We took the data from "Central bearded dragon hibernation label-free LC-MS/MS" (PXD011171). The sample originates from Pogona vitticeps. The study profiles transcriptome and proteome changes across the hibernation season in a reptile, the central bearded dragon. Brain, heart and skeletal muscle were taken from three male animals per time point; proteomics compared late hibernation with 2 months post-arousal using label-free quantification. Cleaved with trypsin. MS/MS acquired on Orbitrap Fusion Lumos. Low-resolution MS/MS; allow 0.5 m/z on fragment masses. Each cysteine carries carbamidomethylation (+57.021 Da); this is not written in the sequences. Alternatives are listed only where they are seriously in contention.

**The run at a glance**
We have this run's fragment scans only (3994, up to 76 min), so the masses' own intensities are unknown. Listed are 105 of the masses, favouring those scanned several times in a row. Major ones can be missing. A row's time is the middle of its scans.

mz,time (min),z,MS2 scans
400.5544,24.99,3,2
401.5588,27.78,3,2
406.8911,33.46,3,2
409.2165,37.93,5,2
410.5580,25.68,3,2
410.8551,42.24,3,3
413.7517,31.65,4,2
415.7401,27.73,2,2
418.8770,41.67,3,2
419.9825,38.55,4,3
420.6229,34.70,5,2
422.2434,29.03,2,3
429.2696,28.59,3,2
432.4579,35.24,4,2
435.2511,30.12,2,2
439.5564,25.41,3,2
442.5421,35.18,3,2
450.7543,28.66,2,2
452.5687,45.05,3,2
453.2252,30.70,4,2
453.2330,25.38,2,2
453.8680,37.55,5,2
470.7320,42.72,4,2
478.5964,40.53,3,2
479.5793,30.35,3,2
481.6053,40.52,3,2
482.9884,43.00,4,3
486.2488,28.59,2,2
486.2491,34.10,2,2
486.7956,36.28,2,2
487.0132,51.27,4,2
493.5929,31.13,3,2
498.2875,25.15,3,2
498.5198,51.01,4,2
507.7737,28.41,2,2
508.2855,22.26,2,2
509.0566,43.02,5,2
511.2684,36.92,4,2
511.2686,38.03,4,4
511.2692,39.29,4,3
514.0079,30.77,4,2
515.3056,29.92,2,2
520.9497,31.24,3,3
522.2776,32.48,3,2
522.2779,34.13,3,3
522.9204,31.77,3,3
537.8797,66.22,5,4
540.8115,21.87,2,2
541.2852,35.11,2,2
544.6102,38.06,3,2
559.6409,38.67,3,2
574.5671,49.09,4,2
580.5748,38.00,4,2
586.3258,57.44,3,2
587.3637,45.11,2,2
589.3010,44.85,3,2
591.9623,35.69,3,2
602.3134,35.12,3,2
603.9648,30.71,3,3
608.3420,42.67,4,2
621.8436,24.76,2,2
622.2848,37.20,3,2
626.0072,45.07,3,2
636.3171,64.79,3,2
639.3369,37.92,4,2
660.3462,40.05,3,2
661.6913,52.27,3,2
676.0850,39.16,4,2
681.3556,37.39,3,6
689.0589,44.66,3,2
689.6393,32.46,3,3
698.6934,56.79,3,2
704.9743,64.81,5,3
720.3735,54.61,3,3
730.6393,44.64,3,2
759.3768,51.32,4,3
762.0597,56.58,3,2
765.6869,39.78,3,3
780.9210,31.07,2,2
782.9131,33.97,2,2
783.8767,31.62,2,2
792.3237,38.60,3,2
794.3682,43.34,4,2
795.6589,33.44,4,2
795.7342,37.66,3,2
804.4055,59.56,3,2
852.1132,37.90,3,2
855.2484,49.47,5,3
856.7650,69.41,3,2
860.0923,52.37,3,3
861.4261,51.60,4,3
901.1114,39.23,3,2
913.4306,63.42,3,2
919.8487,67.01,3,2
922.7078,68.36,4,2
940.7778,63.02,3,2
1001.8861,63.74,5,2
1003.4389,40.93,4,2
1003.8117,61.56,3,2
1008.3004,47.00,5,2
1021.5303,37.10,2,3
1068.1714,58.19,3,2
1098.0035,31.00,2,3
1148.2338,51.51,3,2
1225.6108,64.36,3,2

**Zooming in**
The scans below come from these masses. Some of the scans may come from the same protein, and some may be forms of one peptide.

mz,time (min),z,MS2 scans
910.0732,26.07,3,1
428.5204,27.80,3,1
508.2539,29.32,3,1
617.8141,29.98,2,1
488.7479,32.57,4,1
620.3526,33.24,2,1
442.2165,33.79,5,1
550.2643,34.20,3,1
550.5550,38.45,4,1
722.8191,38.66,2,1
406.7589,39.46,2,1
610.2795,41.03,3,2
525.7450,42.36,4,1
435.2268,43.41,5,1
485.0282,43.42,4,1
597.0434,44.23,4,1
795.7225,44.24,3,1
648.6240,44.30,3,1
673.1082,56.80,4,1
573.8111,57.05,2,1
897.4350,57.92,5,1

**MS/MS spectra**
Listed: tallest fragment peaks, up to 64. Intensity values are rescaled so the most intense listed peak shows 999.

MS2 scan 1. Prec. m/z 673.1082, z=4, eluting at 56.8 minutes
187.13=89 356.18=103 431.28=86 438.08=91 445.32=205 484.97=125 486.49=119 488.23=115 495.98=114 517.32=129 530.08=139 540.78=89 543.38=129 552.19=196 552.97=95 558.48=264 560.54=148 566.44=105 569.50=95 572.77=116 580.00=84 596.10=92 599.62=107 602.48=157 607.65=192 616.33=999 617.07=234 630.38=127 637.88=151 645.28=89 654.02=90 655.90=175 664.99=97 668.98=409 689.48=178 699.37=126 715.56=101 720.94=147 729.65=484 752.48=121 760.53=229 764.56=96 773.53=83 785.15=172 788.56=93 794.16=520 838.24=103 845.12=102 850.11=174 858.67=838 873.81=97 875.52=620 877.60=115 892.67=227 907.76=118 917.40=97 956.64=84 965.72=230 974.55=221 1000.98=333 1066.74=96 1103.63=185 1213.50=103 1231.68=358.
Matches:
* RPIAQWHTLQPEEEVDAMLAVKK 99%
Fragment matches: 616.33 = b10++ | 858.67 = b14++ | 875.52 = y8 | 794.16 = y14++ or b13++ | 729.65 = b12++ | 668.98 = prec-H2O++++ | 1231.68 = b10 | 1000.98 = b17++ | 558.48 = y5 | 617.07 = y11++ | 965.72 = b16++ | 760.53 = y7 | 974.55 = y9 | 445.32 = y4 | 1103.63 = y10 or b9 | 689.48 = y6 | 655.90 = b11-H2O++ | 785.15 = b13-H2O++ or y14-H2O++ | 752.48 = b6 | 495.98 = b8++ | 566.44 = b5 | 664.99 = b11++ | 1066.74 = b18++ | 956.64 = b16-H2O++ or y9-H2O

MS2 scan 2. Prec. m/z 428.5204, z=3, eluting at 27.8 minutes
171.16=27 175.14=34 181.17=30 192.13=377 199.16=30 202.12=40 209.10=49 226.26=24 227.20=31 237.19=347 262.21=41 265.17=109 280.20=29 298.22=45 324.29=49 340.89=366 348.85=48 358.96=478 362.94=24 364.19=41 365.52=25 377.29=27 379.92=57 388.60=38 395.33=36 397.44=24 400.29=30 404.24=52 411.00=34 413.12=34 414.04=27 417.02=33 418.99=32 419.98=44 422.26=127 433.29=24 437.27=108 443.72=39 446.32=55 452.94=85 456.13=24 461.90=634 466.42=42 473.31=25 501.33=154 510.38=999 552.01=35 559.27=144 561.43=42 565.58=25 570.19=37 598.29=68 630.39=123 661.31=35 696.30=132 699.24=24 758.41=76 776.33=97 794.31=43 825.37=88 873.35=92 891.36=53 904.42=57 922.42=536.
Matches:
* YTPPEHHCDK 99%
Fragment matches: 510.38 = y8++ | 461.90 = y7++ | 922.42 = y7 | 340.89 = y8+++ | 237.19 = a2 | 501.33 = y8-H2O++ | 559.27 = y4 | 696.30 = y5 | 422.26 = y3 | 265.17 = b2 | 825.37 = y6 | 452.94 = y7-H2O++ | 904.42 = y7-H2O | 348.85 = y5++ | 262.21 = y2

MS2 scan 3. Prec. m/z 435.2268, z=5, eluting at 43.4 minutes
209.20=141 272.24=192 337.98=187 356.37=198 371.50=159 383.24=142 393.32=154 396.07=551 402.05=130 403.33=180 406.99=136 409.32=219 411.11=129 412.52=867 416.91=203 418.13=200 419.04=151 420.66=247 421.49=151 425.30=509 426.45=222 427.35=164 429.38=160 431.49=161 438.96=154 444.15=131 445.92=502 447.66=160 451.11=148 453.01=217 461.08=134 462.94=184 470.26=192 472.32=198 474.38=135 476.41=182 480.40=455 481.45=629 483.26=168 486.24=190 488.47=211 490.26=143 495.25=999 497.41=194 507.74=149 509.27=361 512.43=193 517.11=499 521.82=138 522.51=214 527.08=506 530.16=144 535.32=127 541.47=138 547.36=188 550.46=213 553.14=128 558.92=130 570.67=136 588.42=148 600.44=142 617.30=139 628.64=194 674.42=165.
Matches:
* AHATAKATVAAFAASEGHAHPR 99%
Fragment matches: 481.45 = y9++ | 445.92 = y8++ | 517.11 = y10++ | 480.40 = y4 | 409.32 = y3 | 497.41 = b11++ | 272.24 = y2 | 674.42 = y6 | 209.20 = b2 | 617.30 = y5

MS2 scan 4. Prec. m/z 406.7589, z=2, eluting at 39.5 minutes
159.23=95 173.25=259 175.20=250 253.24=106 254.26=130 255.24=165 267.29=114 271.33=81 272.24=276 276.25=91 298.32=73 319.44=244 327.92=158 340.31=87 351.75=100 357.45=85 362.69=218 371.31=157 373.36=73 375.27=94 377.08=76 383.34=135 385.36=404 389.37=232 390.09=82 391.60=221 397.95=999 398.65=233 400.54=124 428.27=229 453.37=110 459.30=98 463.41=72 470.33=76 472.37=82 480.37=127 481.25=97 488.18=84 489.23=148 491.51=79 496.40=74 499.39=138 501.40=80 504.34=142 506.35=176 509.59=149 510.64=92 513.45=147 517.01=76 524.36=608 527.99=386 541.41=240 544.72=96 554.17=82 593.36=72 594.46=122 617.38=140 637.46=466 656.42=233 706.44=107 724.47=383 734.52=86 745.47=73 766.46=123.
Matches:
* TGLRLPR 80%
Fragment matches: 397.95 = prec-H2O++ | 524.36 = b5-NH3 or y4-NH3 | 637.46 = y5-NH3 | 385.36 = y3 | 272.24 = y2 or b3 | 175.20 = y1 | 541.41 = y4 or b5 | 428.27 = b4 | 255.24 = y2-NH3 or b3-NH3 | 327.92 = y5++ | 254.26 = y2-H2O or b3-H2O | 159.23 = b2 | 271.33 = y4++ or b5++

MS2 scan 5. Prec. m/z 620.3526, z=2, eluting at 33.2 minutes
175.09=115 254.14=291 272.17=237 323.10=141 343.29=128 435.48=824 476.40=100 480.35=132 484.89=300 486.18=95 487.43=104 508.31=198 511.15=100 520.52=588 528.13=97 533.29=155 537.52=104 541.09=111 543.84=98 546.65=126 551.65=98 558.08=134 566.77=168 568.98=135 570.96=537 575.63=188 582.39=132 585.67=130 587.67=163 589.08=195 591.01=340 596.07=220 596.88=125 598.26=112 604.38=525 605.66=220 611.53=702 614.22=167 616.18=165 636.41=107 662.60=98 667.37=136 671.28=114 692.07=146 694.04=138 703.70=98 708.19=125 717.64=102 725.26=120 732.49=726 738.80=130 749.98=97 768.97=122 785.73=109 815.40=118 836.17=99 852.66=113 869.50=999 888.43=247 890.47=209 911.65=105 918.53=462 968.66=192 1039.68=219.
Matches:
* VTAVHKANIMR 99%
Fragment matches: 869.50 = y7 | 435.48 = y7++ | 732.49 = y6 | 611.53 = prec-H2O++ | 520.52 = y9++ | 570.96 = y10++ | 604.38 = y5 | 484.89 = y8++ | 254.14 = b3-H2O | 272.17 = b3 | 1039.68 = y9 | 508.31 = b5 | 968.66 = y8 | 533.29 = y4 | 480.35 = a5 | 343.29 = a4 | 175.09 = y1 | 636.41 = b6

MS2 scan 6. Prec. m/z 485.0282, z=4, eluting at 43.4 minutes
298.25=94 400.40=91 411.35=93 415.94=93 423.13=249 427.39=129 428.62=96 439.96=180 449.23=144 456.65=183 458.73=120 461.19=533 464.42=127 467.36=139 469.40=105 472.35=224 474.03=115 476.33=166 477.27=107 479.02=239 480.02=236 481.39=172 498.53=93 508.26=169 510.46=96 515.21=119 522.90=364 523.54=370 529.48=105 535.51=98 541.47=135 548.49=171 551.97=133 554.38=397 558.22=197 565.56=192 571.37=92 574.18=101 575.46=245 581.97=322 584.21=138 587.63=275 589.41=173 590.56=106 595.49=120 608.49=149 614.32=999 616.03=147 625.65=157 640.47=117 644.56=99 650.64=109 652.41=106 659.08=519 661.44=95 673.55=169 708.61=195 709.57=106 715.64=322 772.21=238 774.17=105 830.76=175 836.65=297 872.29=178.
Matches:
* PPAEILSGKTVSAQVRQR 99%
Fragment matches: 614.32 = y17+++ | 659.08 = y12++ | 522.90 = y9++ | 581.97 = y16+++ or b12-H2O++ | 715.64 = y13++ | 836.65 = y15++ | 772.21 = y14++ | 558.22 = y4 or y15+++ | 872.29 = y16++ | 508.26 = b5

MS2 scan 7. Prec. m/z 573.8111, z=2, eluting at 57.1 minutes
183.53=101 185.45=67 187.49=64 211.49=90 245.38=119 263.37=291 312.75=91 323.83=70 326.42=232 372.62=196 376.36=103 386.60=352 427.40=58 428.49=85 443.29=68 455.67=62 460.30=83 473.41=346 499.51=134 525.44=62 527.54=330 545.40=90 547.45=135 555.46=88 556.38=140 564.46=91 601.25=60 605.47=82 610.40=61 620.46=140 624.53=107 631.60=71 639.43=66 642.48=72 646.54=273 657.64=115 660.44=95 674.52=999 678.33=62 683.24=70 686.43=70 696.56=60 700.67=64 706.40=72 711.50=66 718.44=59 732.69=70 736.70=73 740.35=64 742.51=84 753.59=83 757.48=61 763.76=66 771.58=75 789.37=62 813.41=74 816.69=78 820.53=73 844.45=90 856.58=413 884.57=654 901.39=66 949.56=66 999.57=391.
Matches:
* GTRLVFPLDE 99%
Fragment matches: 674.52 = b6 | 884.57 = b8 | 999.57 = b9 | 386.60 = b7++ | 473.41 = y4 | 527.54 = b5 | 263.37 = y2 | 646.54 = a6 | 620.46 = y5 | 499.51 = a5 | 376.36 = y3 | 545.40 = y9++ | 428.49 = b4 | 753.59 = b7-H2O | 771.58 = b7

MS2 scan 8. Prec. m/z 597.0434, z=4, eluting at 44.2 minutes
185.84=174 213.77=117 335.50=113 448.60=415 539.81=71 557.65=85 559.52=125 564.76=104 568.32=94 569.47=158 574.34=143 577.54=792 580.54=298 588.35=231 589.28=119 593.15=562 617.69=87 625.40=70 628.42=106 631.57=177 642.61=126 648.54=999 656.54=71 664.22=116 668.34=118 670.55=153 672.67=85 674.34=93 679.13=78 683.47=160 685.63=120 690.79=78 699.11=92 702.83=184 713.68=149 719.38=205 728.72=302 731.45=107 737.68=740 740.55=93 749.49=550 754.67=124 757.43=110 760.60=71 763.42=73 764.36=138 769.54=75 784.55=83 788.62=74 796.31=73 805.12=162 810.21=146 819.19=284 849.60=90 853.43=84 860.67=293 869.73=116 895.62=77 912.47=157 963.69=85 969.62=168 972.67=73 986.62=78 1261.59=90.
Matches:
* VLTKDLGGNAKCSEYTAEICR 99%
Fragment matches: 648.54 = y5 | 577.54 = y4 | 737.68 = b14++ | 749.49 = y6 | 448.60 = y3 | 728.72 = b14-H2O++ | 860.67 = b16-H2O++ | 819.19 = b15++ | 969.62 = b10 or b18++ | 912.47 = y7 | 670.55 = b6 | 810.21 = b15-H2O++ | 869.73 = b16++ | 731.45 = y6-H2O | 849.60 = y15-H2O++ | 963.69 = y17-H2O++ | 784.55 = b8 | 895.62 = y7-NH3 | 972.67 = y17++

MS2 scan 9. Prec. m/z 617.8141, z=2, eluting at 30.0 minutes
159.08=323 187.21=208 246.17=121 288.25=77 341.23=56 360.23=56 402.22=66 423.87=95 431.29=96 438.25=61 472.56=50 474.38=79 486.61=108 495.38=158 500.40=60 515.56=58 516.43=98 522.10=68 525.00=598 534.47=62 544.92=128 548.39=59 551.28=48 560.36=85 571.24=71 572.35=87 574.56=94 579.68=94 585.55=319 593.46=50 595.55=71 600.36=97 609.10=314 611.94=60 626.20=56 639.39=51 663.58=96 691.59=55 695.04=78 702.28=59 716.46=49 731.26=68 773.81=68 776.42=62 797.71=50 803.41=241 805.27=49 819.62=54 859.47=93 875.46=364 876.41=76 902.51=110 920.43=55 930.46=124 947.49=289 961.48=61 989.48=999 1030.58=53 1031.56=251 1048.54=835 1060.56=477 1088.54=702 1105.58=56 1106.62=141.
Matches:
* SVTACREANVK 99%
Fragment matches: 989.48 = b9 | 1048.54 = y9 | 1088.54 = b10 | 525.00 = y9++ | 1060.56 = a10 | 875.46 = b8 | 159.08 = a2 | 609.10 = prec-H2O++ | 947.49 = y8 | 1031.56 = y9-NH3 | 187.21 = b2 | 495.38 = b9++ | 544.92 = b10++ | 930.46 = y8-NH3 | 246.17 = y2 | 431.29 = y4 | 574.56 = y10++ | 859.47 = y7-NH3 | 560.36 = y5 | 474.38 = y8++ | 288.25 = b3 | 776.42 = a7 | 961.48 = a9 | 341.23 = b4-H2O | 360.23 = y3 | 1030.58 = y9-H2O | 716.46 = y6

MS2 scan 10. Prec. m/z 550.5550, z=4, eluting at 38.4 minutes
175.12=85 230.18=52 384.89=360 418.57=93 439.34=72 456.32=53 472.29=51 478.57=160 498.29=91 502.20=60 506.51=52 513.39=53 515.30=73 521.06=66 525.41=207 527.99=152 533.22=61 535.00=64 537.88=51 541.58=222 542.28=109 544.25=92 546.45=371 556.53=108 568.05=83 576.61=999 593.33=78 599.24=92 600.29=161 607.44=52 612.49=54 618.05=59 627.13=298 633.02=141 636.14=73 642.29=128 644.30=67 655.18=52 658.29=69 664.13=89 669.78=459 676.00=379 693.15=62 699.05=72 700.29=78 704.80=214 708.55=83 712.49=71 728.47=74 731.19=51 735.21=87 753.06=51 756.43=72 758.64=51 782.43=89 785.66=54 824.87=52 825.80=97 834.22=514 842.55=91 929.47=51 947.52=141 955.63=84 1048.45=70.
Matches:
* SSETKPTSETPVLNKSKLPR 99%
Fragment matches: 576.61 = y10++ | 834.22 = y15++ | 676.00 = y18+++ or b19+++ | 546.45 = prec-H2O++++ | 384.89 = y10+++ or y3 | 627.13 = y11++ | 704.80 = y19+++ | 600.29 = y5 | 478.57 = y8++ | 633.02 = y17+++ | 947.52 = b9 | 556.53 = y15+++ | 418.57 = y11+++ | 599.24 = y16+++ | 842.55 = y7 | 735.21 = y13++ | 175.12 = y1 or b2 | 955.63 = y8 | 728.47 = y6 | 515.30 = b5-H2O | 1048.45 = b10 | 533.22 = b5 | 785.66 = y14++ | 513.39 = y4 | 929.47 = b9-H2O | 731.19 = b7

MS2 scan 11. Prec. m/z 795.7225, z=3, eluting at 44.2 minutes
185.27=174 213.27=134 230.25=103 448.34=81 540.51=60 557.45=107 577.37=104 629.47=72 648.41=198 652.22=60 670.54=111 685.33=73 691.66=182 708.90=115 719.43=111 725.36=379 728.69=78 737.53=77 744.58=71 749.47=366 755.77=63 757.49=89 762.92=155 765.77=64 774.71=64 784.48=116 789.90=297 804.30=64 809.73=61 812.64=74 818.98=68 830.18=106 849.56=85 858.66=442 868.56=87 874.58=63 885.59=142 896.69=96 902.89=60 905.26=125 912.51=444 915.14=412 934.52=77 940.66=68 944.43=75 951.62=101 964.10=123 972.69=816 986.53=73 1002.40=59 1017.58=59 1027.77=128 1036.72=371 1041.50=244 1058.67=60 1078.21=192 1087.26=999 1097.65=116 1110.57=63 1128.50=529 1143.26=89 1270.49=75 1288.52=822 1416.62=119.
The same neutral mass as scan 8, at another charge and at about the same time. Shared peaks include scan 8's b14++, b15++, y3, y4, y5, y6, y7 and y17++.
Matches:
* VLTKDLGGNAKCSEYTAEICR 99%
Fragment matches: 1087.26 = y19++ | 1288.52 = y10 | 972.69 = y17++ | 1128.50 = y9 | 912.51 = y7 | 858.66 = y15++ | 915.14 = y16++ | 725.36 = y19+++ | 1036.72 = y18++ | 749.47 = y6 | 789.90 = prec-H2O+++ | 1041.50 = y8 | 648.41 = y5 | 1078.21 = y19-H2O++ | 691.66 = y18+++ | 185.27 = a2 | 762.92 = y20+++ | 213.27 = b2 | 905.26 = b17++ | 1416.62 = y11 | 1097.65 = b11 | 784.48 = b8 | 708.90 = y11++ | 670.54 = b6 | 557.45 = b5 | 830.18 = y14++ | 577.37 = y4 | 951.62 = b10-H2O | 849.56 = y15-H2O++ | 448.34 = y3 | 737.53 = b14++ | 1270.49 = y10-H2O | 629.47 = b12++ | 744.58 = y12++ | 818.98 = b15++ | 1110.57 = y9-H2O

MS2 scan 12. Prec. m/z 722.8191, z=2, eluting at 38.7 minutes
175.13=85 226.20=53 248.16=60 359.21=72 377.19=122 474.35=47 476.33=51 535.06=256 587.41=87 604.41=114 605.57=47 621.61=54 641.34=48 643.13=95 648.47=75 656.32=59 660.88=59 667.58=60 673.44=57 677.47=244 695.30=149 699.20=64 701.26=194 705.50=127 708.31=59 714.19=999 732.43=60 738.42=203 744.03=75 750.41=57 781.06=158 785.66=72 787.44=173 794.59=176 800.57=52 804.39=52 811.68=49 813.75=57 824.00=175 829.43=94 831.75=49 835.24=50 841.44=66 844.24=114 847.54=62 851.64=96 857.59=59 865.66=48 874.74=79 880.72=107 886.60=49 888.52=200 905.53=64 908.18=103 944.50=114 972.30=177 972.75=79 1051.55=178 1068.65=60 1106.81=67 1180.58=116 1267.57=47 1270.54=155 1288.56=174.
Matches:
* CSEYTAEICRR 99%
Fragment matches: 714.19 = prec-H2O++ | 535.06 = y8++ | 888.52 = y7-NH3 | 1051.55 = y8-NH3 | 787.44 = y6-NH3 | 1270.54 = b10 | 377.19 = b3 | 1180.58 = y9-NH3 | 604.41 = y4 | 643.13 = y10++ | 587.41 = y4-NH3 | 175.13 = y1 | 359.21 = b3-H2O | 841.44 = b7 | 905.53 = y7 | 248.16 = b2 | 1068.65 = y8 | 804.39 = y6 | 641.34 = b5 | 474.35 = y3-NH3 | 1267.57 = y10-NH3 | 605.57 = y4 13C

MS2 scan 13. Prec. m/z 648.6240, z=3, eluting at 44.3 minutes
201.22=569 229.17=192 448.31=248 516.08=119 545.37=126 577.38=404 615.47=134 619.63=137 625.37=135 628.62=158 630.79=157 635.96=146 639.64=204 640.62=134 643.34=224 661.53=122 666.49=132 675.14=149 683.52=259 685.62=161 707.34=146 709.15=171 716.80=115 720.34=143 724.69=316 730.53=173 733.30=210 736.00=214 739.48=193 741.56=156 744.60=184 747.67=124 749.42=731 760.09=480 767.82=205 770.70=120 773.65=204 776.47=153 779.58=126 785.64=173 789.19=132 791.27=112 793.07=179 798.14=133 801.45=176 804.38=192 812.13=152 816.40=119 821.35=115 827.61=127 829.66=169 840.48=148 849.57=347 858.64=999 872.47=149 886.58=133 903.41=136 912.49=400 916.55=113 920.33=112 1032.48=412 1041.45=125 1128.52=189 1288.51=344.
Against scan 8, the neutral mass is about 441.29 Da lighter. Shared peaks include scan 8's y3, y4, y6 and y7. Moved by the same mass: that scan's b6 to 229.17 (b2 here).
Matches:
* DLGGNAKCSEYTAEICR 99%
Fragment matches: 858.64 = y15++ | 749.42 = y6 | 201.22 = a2 | 1032.48 = b10 | 577.38 = y4 | 912.49 = y7 | 849.57 = y15-H2O++ | 1288.51 = y10 | 448.31 = y3 | 229.17 = b2 | 1128.52 = y9 | 744.60 = y12++ | 801.45 = y13++ | 709.15 = y11++ | 635.96 = y10-H2O++ | 903.41 = b9 | 1041.45 = y8 | 816.40 = b8

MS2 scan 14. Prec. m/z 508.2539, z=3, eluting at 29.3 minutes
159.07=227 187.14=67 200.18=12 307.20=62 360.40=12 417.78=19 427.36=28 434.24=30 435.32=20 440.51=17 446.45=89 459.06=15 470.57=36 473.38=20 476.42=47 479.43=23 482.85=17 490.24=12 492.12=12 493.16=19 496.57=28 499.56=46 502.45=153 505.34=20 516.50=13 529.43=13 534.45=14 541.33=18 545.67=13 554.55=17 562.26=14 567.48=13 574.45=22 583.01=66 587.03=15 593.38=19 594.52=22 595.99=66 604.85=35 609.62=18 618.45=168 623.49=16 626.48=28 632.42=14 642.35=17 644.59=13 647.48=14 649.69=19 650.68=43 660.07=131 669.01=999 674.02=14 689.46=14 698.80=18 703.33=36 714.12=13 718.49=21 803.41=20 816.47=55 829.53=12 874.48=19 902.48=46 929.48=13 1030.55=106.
Relative to scan 9, this peptide measures about 288.13 Da heavier. The peaks in common include scan 9's b2. Shifted by that mass, divided by the ion's charge: that scan's y8++ to 618.45 (y10++ here), y9++ to 669.01 (y11++ here), y10++ to 718.49 (y12++ here).
Matches:
* SVTACREANVKCK 99%
Fragment matches: 669.01 = y11++ | 159.07 = a2 | 618.45 = y10++ | 502.45 = prec-H2O+++ | 660.07 = y11-H2O++ | 446.45 = y11+++ | 187.14 = b2 | 583.01 = y9++ | 307.20 = y2 | 479.43 = y12+++ | 718.49 = y12++

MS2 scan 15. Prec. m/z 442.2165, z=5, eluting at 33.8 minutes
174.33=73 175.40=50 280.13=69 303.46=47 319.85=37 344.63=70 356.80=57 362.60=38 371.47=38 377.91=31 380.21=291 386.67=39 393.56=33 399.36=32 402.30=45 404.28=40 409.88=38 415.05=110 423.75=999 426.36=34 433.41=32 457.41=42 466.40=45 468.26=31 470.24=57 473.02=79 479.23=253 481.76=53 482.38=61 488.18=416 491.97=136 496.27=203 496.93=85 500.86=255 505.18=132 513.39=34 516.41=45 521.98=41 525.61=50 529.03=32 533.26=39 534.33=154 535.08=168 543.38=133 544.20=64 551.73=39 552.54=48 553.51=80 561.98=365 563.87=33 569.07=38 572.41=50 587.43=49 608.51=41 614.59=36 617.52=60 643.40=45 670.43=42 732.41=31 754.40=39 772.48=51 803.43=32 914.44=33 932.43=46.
Matches: not identified

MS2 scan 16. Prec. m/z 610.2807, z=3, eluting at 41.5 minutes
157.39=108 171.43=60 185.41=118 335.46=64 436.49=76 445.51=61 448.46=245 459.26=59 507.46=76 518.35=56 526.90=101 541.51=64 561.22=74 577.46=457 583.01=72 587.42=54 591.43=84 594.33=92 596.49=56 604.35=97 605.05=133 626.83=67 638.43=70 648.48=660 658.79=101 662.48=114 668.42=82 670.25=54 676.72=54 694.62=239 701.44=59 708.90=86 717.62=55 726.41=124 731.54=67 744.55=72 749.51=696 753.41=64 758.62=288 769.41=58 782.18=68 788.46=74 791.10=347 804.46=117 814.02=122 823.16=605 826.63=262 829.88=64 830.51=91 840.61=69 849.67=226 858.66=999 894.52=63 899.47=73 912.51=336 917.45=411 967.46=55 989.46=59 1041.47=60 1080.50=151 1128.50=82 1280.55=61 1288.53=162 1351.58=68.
Relative to scan 13, this peptide measures about 115.03 Da lighter. The peaks in common include that scan's y6, y7, y8, y9, y10, y11++, y12++ and y15++. Moved by the same mass: that scan's b8 to 701.44 (b7 here), b9 to 788.46 (b8 here), b10 to 917.45 (b9 here).
Matches:
* LGGNAKCSEYTAEICR 99%
Fragment matches: 858.66 = y15++ | 749.51 = y6 | 648.48 = y5 | 577.46 = y4 | 917.45 = b9 | 912.51 = y7 | 448.46 = y3 | 849.67 = y15-H2O++ | 1288.53 = y10 | 1080.50 = b10 | 604.35 = prec-H2O+++ | 708.90 = y11++ | 591.43 = b11++ | 1128.50 = y9 | 788.46 = b8 | 899.47 = b9-H2O | 744.55 = y12++ | 626.83 = b12++ | 731.54 = y6-H2O | 541.51 = b6 | 829.88 = y14++ | 894.52 = y7-H2O | 1041.47 = y8 | 701.44 = b7 | 459.26 = b9++

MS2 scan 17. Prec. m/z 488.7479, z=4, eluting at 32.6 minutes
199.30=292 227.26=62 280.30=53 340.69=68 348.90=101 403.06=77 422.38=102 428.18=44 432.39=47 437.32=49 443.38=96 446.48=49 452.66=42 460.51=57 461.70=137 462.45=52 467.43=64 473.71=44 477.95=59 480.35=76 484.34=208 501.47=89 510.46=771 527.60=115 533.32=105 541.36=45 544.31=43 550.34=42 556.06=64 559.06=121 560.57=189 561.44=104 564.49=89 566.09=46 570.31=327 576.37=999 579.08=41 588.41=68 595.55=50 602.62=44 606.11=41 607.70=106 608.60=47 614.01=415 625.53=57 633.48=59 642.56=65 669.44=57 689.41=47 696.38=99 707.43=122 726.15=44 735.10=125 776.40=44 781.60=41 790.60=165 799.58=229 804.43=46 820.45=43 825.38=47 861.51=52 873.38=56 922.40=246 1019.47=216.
Against scan 2, this peptide measures about 668.42 Da heavier. The peaks in common include scan 2's y5, y5++, y6, y7, y7++ and y8++.
Matches:
* LIKEGKYTPPEHHCDK 99%
Fragment matches: 576.37 = y14+++ | 510.46 = y8++ | 614.01 = y15+++ | 199.30 = a2 | 922.40 = y7 | 799.58 = y13++ | 1019.47 = y8 | 484.34 = b4 | 560.57 = y9++ | 790.60 = y13-H2O++ | 461.70 = y7++ | 735.10 = y12++ | 533.32 = y13+++ | 348.90 = y5++ | 696.38 = y5 | 564.49 = b10++ | 501.47 = y8-H2O++ | 227.26 = b2 | 669.44 = b6 | 825.38 = y6 | 541.36 = b5

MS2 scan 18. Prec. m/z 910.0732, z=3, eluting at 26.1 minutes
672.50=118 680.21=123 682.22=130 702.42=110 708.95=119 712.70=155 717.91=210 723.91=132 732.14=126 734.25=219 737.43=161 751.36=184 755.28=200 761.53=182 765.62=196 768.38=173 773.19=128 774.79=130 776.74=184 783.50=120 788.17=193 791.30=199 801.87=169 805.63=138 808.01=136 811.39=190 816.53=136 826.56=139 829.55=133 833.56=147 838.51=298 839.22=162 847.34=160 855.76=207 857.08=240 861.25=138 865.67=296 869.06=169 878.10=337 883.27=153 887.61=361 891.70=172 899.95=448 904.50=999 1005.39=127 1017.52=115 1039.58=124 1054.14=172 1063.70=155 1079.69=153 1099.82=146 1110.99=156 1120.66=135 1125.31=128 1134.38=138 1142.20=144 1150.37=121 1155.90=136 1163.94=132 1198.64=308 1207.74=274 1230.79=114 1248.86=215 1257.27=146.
Matches:
* SQVSSNCSTTGSSSSRGSTGSRGHGSGR 90%
Fragment matches: 904.50 = prec-H2O+++ | 1198.64 = y25-H2O++ | 1207.74 = y25++ | 839.22 = y18++ | 1063.70 = y22++ | 1257.27 = y26++ | 1120.66 = y23++ | 1163.94 = y24++

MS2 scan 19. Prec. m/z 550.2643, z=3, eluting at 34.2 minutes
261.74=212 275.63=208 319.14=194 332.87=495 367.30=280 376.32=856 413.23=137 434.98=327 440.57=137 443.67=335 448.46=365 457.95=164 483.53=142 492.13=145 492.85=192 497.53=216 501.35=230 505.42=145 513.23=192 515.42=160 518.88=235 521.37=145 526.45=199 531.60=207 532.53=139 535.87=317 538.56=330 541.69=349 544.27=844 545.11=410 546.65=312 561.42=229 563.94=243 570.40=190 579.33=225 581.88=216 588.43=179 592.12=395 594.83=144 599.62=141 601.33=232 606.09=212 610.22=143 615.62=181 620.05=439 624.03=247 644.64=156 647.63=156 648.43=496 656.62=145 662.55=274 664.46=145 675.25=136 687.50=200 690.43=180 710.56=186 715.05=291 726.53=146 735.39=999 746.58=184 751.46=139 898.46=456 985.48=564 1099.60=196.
Matches:
* RQQHNSYSSLESRG 99%
Fragment matches: 735.39 = y7 | 376.32 = b6++ | 985.48 = y9 | 648.43 = y6 | 332.87 = b5++ | 898.46 = y8 | 535.87 = b9-H2O++ | 601.33 = b10++ | 501.35 = b8++ | 561.42 = y5 | 275.63 = b4++ | 1099.60 = y10 | 319.14 = y3 | 457.95 = b7++ | 664.46 = b5 | 751.46 = b6 | 413.23 = b3

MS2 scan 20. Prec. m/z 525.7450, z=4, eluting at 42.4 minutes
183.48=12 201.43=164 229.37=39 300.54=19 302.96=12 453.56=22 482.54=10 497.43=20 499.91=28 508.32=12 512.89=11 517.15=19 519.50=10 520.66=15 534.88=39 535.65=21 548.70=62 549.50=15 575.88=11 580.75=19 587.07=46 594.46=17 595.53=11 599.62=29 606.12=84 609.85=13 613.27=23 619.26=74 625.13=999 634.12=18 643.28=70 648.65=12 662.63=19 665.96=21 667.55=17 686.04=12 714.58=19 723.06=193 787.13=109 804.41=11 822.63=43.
Matches:
* DLGGNAKCSEYTAEICRR 99%
Fragment matches: 723.06 = y11++ | 787.13 = y12++ | 548.70 = y13+++ | 822.63 = y13++ | 534.88 = y8++ | 453.56 = y7++

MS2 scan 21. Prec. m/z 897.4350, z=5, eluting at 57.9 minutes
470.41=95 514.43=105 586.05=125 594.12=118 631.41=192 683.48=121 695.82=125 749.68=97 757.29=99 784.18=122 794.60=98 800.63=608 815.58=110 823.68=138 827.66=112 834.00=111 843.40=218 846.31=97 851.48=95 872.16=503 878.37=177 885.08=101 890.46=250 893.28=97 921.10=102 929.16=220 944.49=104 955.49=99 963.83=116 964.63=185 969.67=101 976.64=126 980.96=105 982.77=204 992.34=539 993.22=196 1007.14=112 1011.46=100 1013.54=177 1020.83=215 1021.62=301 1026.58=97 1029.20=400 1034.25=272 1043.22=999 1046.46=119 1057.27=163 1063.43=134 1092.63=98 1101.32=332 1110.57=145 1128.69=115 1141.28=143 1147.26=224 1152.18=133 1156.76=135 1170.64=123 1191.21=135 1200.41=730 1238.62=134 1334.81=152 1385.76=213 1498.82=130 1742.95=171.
Matches: not identified

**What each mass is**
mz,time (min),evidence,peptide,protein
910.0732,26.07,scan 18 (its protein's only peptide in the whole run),SQVSSNCSTTGSSSSRGSTGSRGHGSGR,ROBO3 (rests on one peptide)
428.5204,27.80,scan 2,YTPPEHHCDK,NDUFS5
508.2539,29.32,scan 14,SVTACREANVKCK,SYP
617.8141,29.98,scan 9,SVTACREANVK,SYP
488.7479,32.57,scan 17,LIKEGKYTPPEHHCDK,NDUFS5
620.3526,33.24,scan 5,VTAVHKANIMR,IDH3A
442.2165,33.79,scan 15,not assigned,-
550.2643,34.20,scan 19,RQQHNSYSSLESRG,LIN7B
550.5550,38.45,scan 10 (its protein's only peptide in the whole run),SSETKPTSETPVLNKSKLPR,TACC1 (rests on one peptide)
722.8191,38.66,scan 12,CSEYTAEICRR,IDH3A
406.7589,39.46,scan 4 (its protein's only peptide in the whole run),TGLRLPR (uncertain),"Delta-like protein (A0ABM5ERS4), if the peptide is right (rests on one peptide)"
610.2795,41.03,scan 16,LGGNAKCSEYTAEICR,IDH3A
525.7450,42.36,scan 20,DLGGNAKCSEYTAEICRR,IDH3A
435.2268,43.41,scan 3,AHATAKATVAAFAASEGHAHPR,LIN7B
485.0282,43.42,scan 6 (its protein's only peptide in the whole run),PPAEILSGKTVSAQVRQR,MTHFD1 (rests on one peptide)
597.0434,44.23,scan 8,VLTKDLGGNAKCSEYTAEICR,IDH3A
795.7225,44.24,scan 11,VLTKDLGGNAKCSEYTAEICR,IDH3A
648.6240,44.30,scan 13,DLGGNAKCSEYTAEICR,IDH3A
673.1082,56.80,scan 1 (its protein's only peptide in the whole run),RPIAQWHTLQPEEEVDAMLAVKK,SYT1 (rests on one peptide)
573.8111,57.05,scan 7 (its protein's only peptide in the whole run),GTRLVFPLDE,SLC9A7 (rests on one peptide)
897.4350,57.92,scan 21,not assigned,-

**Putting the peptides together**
- Scans 2 and 17: 2 peptides of NADH dehydrogenase [ubiquinone] iron-sulfur protein 5 (NDUFS5, A0A6J0UDM3). These scans cover residues 86-101 of its 101 residues.
- Scans 3 and 19: 2 peptides of Protein lin-7 homolog (LIN7B, A0A6J0TMH2). These scans cover residues 71-92 and 194-207 of its 207 residues.
- Scans 5, 8, 11, 12, 13, 16 and 20: 6 peptides of Isocitrate dehydrogenase [NAD] subunit, mitochondrial (IDH3A, A0A6J0T351). These scans cover residues 194-204 and 339-360 of its 365 residues.
- Scans 9 and 14: 2 peptides of Synaptophysin (SYP, A0A6J0TK06). These scans cover residues 174-186 of its 298 residues.